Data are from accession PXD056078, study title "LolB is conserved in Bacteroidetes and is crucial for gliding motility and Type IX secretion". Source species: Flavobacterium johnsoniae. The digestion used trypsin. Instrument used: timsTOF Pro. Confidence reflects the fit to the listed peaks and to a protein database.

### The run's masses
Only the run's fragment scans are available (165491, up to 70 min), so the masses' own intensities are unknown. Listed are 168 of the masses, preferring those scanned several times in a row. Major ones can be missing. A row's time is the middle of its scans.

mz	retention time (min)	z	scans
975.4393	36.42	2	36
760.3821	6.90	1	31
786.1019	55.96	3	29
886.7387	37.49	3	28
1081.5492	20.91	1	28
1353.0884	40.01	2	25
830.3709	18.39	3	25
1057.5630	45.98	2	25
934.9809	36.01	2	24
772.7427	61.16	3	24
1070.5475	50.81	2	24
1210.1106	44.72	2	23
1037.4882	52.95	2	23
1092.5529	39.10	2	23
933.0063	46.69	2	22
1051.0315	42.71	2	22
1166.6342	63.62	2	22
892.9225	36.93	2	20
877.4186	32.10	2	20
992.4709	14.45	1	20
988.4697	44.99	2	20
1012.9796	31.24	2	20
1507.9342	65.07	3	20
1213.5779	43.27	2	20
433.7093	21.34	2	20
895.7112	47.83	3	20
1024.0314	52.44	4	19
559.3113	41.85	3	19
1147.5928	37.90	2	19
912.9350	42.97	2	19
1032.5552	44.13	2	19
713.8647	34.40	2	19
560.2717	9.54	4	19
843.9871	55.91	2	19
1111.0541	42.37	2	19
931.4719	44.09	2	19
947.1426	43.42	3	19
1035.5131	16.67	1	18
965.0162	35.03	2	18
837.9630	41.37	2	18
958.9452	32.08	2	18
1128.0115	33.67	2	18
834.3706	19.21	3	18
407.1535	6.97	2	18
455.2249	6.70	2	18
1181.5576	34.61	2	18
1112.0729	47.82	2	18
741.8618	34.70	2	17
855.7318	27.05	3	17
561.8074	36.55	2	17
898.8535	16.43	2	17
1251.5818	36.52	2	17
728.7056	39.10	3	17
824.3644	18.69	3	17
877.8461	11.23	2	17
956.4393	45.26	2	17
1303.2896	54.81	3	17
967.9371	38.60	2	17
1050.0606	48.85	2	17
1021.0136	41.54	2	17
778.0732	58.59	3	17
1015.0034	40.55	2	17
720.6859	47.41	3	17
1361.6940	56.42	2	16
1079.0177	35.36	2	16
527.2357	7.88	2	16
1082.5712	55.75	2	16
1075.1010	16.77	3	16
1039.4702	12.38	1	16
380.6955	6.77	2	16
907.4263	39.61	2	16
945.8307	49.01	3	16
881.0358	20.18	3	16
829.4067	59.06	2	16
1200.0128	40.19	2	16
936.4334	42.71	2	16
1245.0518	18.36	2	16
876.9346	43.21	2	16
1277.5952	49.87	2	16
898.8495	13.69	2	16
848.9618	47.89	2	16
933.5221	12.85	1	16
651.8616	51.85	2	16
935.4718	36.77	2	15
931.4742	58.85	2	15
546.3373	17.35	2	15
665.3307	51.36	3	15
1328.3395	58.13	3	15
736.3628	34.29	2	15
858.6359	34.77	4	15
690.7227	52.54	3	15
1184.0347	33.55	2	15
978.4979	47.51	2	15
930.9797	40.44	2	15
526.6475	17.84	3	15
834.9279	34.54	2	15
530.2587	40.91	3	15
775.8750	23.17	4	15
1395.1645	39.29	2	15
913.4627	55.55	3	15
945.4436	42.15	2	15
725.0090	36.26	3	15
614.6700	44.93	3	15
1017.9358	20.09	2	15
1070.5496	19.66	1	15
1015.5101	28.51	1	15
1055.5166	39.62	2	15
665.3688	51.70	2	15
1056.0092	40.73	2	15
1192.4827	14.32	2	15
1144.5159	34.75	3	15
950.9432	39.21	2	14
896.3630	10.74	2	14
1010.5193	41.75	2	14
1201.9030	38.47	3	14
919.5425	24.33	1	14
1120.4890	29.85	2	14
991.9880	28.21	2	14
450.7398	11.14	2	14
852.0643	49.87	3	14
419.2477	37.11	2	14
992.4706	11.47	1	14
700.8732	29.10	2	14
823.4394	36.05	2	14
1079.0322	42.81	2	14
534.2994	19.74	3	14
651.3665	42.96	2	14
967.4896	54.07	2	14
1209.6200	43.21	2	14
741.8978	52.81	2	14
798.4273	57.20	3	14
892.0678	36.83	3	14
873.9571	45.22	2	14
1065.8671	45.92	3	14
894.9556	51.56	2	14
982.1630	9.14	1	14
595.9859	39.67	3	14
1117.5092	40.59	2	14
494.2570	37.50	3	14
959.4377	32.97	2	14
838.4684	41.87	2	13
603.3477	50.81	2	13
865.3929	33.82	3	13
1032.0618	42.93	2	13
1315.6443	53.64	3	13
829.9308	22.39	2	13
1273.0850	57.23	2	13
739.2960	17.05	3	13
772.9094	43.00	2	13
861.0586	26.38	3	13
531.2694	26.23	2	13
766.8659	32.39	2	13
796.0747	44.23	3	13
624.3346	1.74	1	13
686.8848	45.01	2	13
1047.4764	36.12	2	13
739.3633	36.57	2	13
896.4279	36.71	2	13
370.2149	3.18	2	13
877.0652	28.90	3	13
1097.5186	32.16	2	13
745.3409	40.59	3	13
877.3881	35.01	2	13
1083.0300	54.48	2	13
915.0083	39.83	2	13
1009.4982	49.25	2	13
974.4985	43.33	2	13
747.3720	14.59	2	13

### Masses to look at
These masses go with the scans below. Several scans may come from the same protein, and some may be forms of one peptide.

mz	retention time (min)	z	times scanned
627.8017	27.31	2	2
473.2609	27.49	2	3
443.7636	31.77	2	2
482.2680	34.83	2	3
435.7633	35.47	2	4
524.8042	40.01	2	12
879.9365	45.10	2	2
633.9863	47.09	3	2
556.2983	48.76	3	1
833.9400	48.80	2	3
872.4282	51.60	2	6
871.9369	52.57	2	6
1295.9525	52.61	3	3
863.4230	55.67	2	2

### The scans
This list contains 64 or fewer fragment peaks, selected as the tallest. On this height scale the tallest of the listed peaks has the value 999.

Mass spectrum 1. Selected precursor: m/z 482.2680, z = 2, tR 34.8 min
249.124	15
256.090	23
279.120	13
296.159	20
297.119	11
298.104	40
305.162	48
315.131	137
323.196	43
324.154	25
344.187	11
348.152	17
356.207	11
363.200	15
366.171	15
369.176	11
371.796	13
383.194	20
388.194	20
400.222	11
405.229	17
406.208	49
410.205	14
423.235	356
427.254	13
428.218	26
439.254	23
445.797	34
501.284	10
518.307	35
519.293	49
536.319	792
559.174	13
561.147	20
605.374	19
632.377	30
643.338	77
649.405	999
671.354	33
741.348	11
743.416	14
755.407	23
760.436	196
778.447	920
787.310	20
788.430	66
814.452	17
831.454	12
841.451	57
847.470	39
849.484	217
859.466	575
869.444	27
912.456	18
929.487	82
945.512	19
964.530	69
Assignments: internal-TF (249.124), b(3)-H2O (297.119), b(3)-NH3 (298.104), y(2)-NH3 (305.162), b(3) (315.131), a(4) (400.222), y(3)-H2O (405.229), y(3)-NH3 (406.208), b(4)-H2O (410.205), y(3) (423.235), internal-AELL (427.254), b(4) (428.218), y(4)-H2O (518.307), y(4)-NH3 (519.293), y(4) (536.319), y(5)-NH3 (632.377), y(5) (649.405), y(6)-H2O (760.436), y(6) (778.447), y(7) (849.484)
Ranked matches:
1. NAELLTFR (prob. 0.99)

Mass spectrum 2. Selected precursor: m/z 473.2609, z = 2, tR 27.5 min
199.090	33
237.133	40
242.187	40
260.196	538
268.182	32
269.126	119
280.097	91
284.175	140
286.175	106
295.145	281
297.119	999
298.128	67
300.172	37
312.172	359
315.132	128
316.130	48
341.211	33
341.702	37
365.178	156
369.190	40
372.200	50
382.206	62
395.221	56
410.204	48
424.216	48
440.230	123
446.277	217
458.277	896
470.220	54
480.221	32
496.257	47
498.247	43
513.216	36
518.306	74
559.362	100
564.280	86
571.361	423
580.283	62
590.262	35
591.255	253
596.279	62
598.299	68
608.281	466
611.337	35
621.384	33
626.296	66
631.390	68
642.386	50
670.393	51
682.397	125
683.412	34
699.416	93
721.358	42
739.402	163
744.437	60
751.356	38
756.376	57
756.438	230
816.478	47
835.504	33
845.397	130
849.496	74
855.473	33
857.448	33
Assignments: -
Ranked matches: no reliable match

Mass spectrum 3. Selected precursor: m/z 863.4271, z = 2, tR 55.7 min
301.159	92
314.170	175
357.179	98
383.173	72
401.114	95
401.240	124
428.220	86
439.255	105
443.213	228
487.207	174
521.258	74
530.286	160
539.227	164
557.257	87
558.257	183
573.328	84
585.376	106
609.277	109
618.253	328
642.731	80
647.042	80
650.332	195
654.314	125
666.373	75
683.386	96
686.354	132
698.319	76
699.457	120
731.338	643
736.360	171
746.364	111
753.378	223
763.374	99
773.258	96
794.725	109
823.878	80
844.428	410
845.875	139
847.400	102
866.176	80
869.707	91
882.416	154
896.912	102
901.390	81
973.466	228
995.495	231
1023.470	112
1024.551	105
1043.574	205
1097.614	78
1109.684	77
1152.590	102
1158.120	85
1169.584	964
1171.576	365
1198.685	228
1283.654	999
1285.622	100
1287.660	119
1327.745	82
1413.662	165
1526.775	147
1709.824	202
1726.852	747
Assignments: b(3) (314.170), internal-LEN (357.179), internal-MN[-17.0265]GD (401.114), internal-PVEL (439.255), b(4) (443.213), y(5) (487.207), b(5) (557.257), y(6) (618.253), b(6) (654.314), y(13)-NH3^2 (698.319), y(7) (731.338), b(7)-NH3 (736.360), b(7) (753.378), y(14)^2 (763.374), y(8) (844.428), b(8) (882.416), y(9) (973.466), b(9) (995.495), y(11) (1169.584)
Ranked matches:
1. EALENPVELLMN[-17.0265]GDAK (prob. 0.65)

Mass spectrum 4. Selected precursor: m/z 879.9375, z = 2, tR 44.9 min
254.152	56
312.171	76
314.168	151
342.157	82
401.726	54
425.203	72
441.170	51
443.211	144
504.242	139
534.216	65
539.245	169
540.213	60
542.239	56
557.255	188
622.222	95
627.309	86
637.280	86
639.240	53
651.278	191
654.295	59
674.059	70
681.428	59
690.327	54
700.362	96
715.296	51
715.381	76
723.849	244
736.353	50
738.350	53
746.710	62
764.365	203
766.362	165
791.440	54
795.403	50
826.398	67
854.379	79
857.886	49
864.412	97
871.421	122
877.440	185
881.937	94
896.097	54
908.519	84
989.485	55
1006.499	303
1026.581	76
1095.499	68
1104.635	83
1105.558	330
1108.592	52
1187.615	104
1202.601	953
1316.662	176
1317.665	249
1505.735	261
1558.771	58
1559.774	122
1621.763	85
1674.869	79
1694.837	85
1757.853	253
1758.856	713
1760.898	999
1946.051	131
Assignments: b(3) (314.168), b(4)-H2O (425.203), b(4) (443.211), y(5) (504.242), b(5)-H2O (539.245), b(5) (557.255), b(6)-NH3 (637.280), y(6) (651.278), y(7)-CH4SO (700.362), b(7)-NH3 (736.353), y(7) (764.365), b(8)-H2O (864.412), p-NH3^2 (871.421), y(8) (877.440), y(9) (1006.499), y(10) (1105.558), b(10) (1108.592), y(11) (1202.601), y(12) (1316.662), y(12)+i (1317.665), y(14) (1558.771), p (1758.856)
Ranked matches:
1. EALENPVELLM[+15.9949]NGDAK (prob. 0.99)

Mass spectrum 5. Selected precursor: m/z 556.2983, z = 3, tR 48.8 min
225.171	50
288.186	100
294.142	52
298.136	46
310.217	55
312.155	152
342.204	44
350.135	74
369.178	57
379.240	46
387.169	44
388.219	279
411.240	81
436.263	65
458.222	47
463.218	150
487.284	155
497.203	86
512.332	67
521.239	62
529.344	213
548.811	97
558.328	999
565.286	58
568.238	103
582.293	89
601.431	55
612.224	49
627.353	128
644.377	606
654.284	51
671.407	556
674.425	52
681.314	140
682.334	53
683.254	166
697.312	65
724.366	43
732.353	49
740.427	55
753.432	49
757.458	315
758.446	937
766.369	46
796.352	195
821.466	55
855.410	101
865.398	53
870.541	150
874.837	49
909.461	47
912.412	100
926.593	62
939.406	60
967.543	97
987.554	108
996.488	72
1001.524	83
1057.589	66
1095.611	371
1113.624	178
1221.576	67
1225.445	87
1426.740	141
Assignments: internal-AYD (350.135), y(4) (388.219), y(9)^2 (436.263), b(4) (463.218), y(5) (487.284), internal-AYDF (497.203), y(6) (558.328), y(7) (671.407), b(6) (681.314), y(8)-H2O (740.427), y(8) (758.446), b(7) (796.352), y(11) (1057.589)
Ranked matches:
1. IAYDFADISIAVSGPK (prob. 0.99)

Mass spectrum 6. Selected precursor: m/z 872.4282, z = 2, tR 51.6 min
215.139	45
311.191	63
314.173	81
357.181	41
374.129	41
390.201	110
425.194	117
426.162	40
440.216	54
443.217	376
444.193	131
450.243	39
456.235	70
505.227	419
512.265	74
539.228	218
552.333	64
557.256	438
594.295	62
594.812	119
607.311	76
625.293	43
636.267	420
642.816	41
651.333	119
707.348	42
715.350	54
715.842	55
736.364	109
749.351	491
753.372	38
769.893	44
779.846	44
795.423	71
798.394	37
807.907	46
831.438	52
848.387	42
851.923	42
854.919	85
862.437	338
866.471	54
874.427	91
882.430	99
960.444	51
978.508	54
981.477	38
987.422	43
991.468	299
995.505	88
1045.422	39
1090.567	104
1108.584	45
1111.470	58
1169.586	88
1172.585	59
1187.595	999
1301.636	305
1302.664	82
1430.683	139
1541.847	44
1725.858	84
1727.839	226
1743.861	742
Relative to scan 4, the neutral mass is about 15.02 Da lighter. Recurring here: scan 4's b(3), b(4), b(5) and b(10). Shifted by that mass: scan 4's y(6) to 636.267, y(7) to 749.351, y(8) to 862.437, y(9) to 991.468, y(11) to 1187.595.
Assignments: b(3) (314.173), y(4) (390.201), internal-ENPV (440.216), b(4) (443.217), y(5) (505.227), b(5) (557.256), y(11)^2 (594.295), y(6) (636.267), y(12)-NH3^2 (642.816), y(12)^2 (651.333), y(13)^2 (715.842), b(7)-NH3 (736.364), y(7) (749.351), b(7) (753.372), y(15)^2 (807.907), y(8) (862.437), b(8) (882.430), y(9) (991.468), b(9) (995.505), b(10)-H2O (1090.567), b(10) (1108.584), y(11)-H2O (1169.586), y(11) (1187.595), y(12) (1301.636), y(13) (1430.683)
Ranked matches:
1. EALENPVELLMN[+0.9840]GDAK (prob. 0.98)

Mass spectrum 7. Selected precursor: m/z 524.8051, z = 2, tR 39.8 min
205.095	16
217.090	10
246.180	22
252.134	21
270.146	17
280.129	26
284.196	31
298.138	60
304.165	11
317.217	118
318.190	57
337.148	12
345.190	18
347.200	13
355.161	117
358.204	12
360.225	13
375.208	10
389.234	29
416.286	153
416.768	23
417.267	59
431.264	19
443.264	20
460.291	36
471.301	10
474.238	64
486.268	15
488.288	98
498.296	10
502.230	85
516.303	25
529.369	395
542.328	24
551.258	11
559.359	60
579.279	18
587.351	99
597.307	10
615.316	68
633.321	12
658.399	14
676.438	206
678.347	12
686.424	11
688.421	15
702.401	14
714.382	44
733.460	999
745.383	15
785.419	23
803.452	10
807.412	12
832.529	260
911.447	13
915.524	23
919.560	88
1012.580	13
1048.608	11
Assignments: internal-GF (205.095), y(2) (246.180), internal-LVA (284.196), b(3)-H2O (298.138), internal-VGF (304.165), y(3) (317.217), b(4)-H2O (355.161), internal-FLV (360.225), y(4) (416.286), y(8)^2 (416.768), internal-FLVA (431.264), b(5)-H2O (502.230), y(5) (529.369), b(6)-H2O (615.316), b(6) (633.321), y(6) (676.438), b(7)-H2O (714.382), y(7) (733.460), b(8)-H2O (785.419), y(8) (832.529), y(9) (919.560), p (1048.608)
Ranked matches:
1. ESVGFLVAVK (prob. 0.99)

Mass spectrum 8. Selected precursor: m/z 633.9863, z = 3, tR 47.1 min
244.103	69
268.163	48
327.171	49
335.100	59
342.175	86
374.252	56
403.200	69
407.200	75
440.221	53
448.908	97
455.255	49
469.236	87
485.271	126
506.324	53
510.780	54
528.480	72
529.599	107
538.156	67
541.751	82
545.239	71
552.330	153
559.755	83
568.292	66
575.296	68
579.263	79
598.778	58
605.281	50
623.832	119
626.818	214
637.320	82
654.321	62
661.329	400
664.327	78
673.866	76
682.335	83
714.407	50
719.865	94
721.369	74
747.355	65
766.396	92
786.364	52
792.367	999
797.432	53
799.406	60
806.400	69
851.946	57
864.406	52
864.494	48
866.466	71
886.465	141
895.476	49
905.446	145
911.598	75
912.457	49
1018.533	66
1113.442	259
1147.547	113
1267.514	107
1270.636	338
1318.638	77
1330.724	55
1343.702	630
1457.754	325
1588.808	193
Relative to scan 6, this peptide measures about 156.10 Da heavier. Moved by the same mass: that scan's y(5) to 661.329 (y(6) here), y(6) to 792.367 (y(7) here), y(7) to 905.446 (y(8) here), y(8) to 1018.533 (y(9) here), y(11) to 1343.702 (y(12) here).
Assignments: y(3) (374.252), y(14)^3 (529.599), y(11)^2 (623.832), b(6) (654.321), y(6) (661.329), y(7) (792.367), b(8)-H2O (864.406), y(8) (905.446), y(9) (1018.533), y(12) (1343.702), y(13) (1457.754)
Ranked matches:
1. EALENPVELLMN[+0.9840]GDAKR (prob. 0.95)

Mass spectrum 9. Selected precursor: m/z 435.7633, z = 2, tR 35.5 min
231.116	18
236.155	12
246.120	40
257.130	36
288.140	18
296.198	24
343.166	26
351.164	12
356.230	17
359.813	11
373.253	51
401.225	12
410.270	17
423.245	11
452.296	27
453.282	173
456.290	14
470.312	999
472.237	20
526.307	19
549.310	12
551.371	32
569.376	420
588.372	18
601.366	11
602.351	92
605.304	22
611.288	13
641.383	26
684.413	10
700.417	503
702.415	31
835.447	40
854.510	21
Assignments: internal-MV (231.116), internal-VPV (296.198), y(3)-NH3 (356.230), y(3) (373.253), b(4) (401.225), y(4)-H2O (452.296), y(4)-NH3 (453.282), y(4) (470.312), y(5) (569.376), y(6) (700.417)
Ranked matches:
1. GLMVPVVR (prob. 0.99)

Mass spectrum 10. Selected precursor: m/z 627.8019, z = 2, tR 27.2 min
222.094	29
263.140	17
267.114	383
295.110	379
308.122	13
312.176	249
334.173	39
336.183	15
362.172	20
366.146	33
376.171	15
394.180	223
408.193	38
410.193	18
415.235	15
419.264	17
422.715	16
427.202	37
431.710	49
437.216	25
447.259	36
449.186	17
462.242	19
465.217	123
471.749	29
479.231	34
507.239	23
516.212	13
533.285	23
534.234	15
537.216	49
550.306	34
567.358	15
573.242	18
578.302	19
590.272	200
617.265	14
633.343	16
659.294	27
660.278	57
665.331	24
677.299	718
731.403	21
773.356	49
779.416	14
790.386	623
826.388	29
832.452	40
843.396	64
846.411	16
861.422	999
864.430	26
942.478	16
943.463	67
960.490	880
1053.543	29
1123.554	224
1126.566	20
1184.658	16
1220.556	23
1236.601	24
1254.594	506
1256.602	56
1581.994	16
Assignments: internal-YV (263.140), a(2) (267.114), b(2) (295.110), y(2) (312.176), b(3)-H2O (376.171), b(3) (394.180), y(3) (427.202), internal-YVAL (447.259), b(4) (465.217), y(8)-H2O^2 (471.749), a(5) (550.306), y(4)-NH3 (573.242), b(5) (578.302), y(4) (590.272), y(5)-H2O (659.294), y(5)-NH3 (660.278), b(6) (665.331), y(5) (677.299), y(6)-NH3 (773.356), y(6) (790.386), y(7) (861.422), y(8)-H2O (942.478), y(8)-NH3 (943.463), y(8) (960.490), y(9) (1123.554), p (1254.594)
Ranked matches:
1. MYVALSYDHR (prob. 0.99)

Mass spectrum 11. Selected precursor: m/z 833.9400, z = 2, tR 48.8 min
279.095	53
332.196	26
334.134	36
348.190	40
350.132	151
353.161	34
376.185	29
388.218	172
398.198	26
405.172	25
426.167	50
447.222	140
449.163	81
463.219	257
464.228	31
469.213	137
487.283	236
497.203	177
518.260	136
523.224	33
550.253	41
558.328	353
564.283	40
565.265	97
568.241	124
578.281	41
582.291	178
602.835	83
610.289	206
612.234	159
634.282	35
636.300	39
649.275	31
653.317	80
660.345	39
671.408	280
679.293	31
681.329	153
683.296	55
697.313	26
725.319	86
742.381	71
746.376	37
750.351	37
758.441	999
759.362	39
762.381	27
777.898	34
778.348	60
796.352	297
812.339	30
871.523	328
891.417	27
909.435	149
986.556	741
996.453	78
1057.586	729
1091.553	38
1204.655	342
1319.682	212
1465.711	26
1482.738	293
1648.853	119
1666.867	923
Same neutral mass as scan 5, at another charge and at about the same time. Shared peaks include scan 5's b(6), b(7), y(4), y(5), y(6), y(7), y(8) and y(11).
Assignments: internal-YD (279.095), b(3) (348.190), internal-AYD (350.132), y(4) (388.218), internal-YDF (426.167), internal-FADI (447.222), internal-DFAD (449.163), b(4) (463.219), y(5) (487.283), internal-AYDF (497.203), y(6) (558.328), a(5) (582.291), y(12)^2 (602.835), b(5) (610.289), y(13)^2 (660.345), y(7) (671.408), b(6) (681.329), y(8) (758.441), b(7)-H2O (778.348), b(7) (796.352), y(9) (871.523), b(8)-H2O (891.417), b(8) (909.435), y(10) (986.556), y(11) (1057.586), b(10)-H2O (1091.553), y(12) (1204.655), y(13) (1319.682), y(14)-NH3 (1465.711), y(14) (1482.738), p (1666.867)
Ranked matches:
1. IAYDFADISIAVSGPK (prob. 0.99)

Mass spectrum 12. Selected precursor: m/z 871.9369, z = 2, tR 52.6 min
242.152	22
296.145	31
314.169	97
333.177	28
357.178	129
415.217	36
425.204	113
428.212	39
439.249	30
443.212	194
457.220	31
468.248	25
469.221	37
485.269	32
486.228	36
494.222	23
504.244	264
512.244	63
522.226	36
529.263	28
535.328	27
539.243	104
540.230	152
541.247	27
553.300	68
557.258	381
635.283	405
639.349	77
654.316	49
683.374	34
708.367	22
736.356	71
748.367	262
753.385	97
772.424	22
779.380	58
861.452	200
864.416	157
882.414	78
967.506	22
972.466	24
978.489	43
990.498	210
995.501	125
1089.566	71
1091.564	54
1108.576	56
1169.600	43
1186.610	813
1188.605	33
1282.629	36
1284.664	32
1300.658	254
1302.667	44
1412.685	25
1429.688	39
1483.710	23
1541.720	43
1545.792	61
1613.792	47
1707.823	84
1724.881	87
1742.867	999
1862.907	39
Against scan 6, this peptide measures about 0.98 Da lighter. The peaks in common include that scan's b(3), b(4), b(5), b(7), b(8), b(9) and b(10). Shifted by that mass: scan 6's y(5) to 504.244, y(6) to 635.283, y(7) to 748.367, y(8) to 861.452, y(9) to 990.498.
Assignments: b(3) (314.169), y(3) (333.177), internal-LEN (357.178), a(4) (415.217), b(4)-H2O (425.204), internal-ALEN (428.212), b(4) (443.212), y(5)-H2O (486.228), y(5) (504.244), a(5) (529.263), b(5)-H2O (539.243), b(5)-NH3 (540.230), b(5) (557.258), y(6) (635.283), b(6) (654.316), b(7)-NH3 (736.356), y(7) (748.367), b(7) (753.385), y(8) (861.452), b(8)-H2O (864.416), b(8) (882.414), a(9) (967.506), y(9)-H2O (972.466), b(9)-NH3 (978.489), y(9) (990.498), b(9) (995.501), y(10) (1089.566), b(10)-NH3 (1091.564), b(10) (1108.576), y(11)-NH3 (1169.600), y(11) (1186.610), y(12)-H2O (1282.629), y(12) (1300.658), y(13)-NH3 (1412.685), y(13) (1429.688), y(15) (1613.792), p (1742.867)
Ranked matches:
1. EALENPVELLMNGDAK (prob. 0.99)

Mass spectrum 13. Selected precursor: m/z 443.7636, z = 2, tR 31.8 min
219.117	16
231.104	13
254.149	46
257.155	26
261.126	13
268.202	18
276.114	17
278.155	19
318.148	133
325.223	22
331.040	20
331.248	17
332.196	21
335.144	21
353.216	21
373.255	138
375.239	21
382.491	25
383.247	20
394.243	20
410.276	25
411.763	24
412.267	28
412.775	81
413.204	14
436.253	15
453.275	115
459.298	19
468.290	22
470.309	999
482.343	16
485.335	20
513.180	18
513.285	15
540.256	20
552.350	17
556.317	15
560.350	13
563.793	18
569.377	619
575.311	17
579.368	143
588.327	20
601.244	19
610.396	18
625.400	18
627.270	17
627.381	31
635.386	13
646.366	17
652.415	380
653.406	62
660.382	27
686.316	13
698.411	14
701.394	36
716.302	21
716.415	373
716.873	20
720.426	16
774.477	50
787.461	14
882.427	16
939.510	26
Against scan 9, the neutral mass is about 16.00 Da heavier. The peaks in common include that scan's y(3), y(4) and y(5). Moved by the same mass: that scan's y(6) to 716.415.
Assignments: b(3)-CH4SO (254.149), internal-LM[+15.9949] (261.126), b(3) (318.148), b(4)-CH4SO (353.216), y(3) (373.255), p-CH4SO^2 (411.763), y(4) (470.309), y(5)-NH3 (552.350), y(5) (569.377), y(6)-CH4SO (652.415), y(6) (716.415)
Ranked matches:
1. GLM[+15.9949]VPVVR (prob. 0.99)

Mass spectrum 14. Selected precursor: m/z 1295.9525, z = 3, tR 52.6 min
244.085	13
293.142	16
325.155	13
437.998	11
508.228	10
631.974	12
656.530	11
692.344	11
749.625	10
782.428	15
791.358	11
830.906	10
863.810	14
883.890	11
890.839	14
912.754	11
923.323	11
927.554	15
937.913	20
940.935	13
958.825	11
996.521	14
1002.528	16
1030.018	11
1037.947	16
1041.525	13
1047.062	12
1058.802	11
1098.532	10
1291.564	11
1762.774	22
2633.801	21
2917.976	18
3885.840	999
Assignments: -
Ranked matches: no confident match

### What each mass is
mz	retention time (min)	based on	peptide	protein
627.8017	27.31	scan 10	MYVALSYDHR	Dihydrolipoyllysine-residue succinyltransferase component of 2-oxoglutarate dehydrogenase complex (A5FKI1)
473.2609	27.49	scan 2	unassigned	-
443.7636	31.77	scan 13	GLM[+15.9949]VPVVR	Dihydrolipoyllysine-residue succinyltransferase component of 2-oxoglutarate dehydrogenase complex (A5FKI1)
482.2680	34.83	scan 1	NAELLTFR	Dihydrolipoyllysine-residue succinyltransferase component of 2-oxoglutarate dehydrogenase complex (A5FKI1)
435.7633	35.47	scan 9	GLMVPVVR	Dihydrolipoyllysine-residue succinyltransferase component of 2-oxoglutarate dehydrogenase complex (A5FKI1)
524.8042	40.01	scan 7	ESVGFLVAVK	Dihydrolipoyllysine-residue succinyltransferase component of 2-oxoglutarate dehydrogenase complex (A5FKI1)
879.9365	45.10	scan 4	EALENPVELLM[+15.9949]NGDAK	Dihydrolipoyllysine-residue succinyltransferase component of 2-oxoglutarate dehydrogenase complex (A5FKI1)
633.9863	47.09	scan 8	EALENPVELLMN[+0.9840]GDAKR	Dihydrolipoyllysine-residue succinyltransferase component of 2-oxoglutarate dehydrogenase complex (A5FKI1)
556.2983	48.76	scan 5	IAYDFADISIAVSGPK	Dihydrolipoyllysine-residue succinyltransferase component of 2-oxoglutarate dehydrogenase complex (A5FKI1)
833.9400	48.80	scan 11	IAYDFADISIAVSGPK	Dihydrolipoyllysine-residue succinyltransferase component of 2-oxoglutarate dehydrogenase complex (A5FKI1)
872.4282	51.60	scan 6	EALENPVELLMN[+0.9840]GDAK	Dihydrolipoyllysine-residue succinyltransferase component of 2-oxoglutarate dehydrogenase complex (A5FKI1)
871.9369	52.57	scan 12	EALENPVELLMNGDAK	Dihydrolipoyllysine-residue succinyltransferase component of 2-oxoglutarate dehydrogenase complex (A5FKI1)
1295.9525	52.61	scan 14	unassigned	-
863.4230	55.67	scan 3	EALENPVELLMN[-17.0265]GDAK (uncertain)	Dihydrolipoyllysine-residue succinyltransferase component of 2-oxoglutarate dehydrogenase complex (A5FKI1), if the peptide is right

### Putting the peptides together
- Scans 1, 4, 5, 6, 7, 8, 9, 10, 11, 12 and 13: 7 peptides of Dihydrolipoyllysine-residue succinyltransferase component of 2-oxoglutarate dehydrogenase complex (Fjoh_1255, A5FKI1). These scans cover residues 264-295, 370-379 and 385-411 of its 415 residues. Scan 3 may belong here too.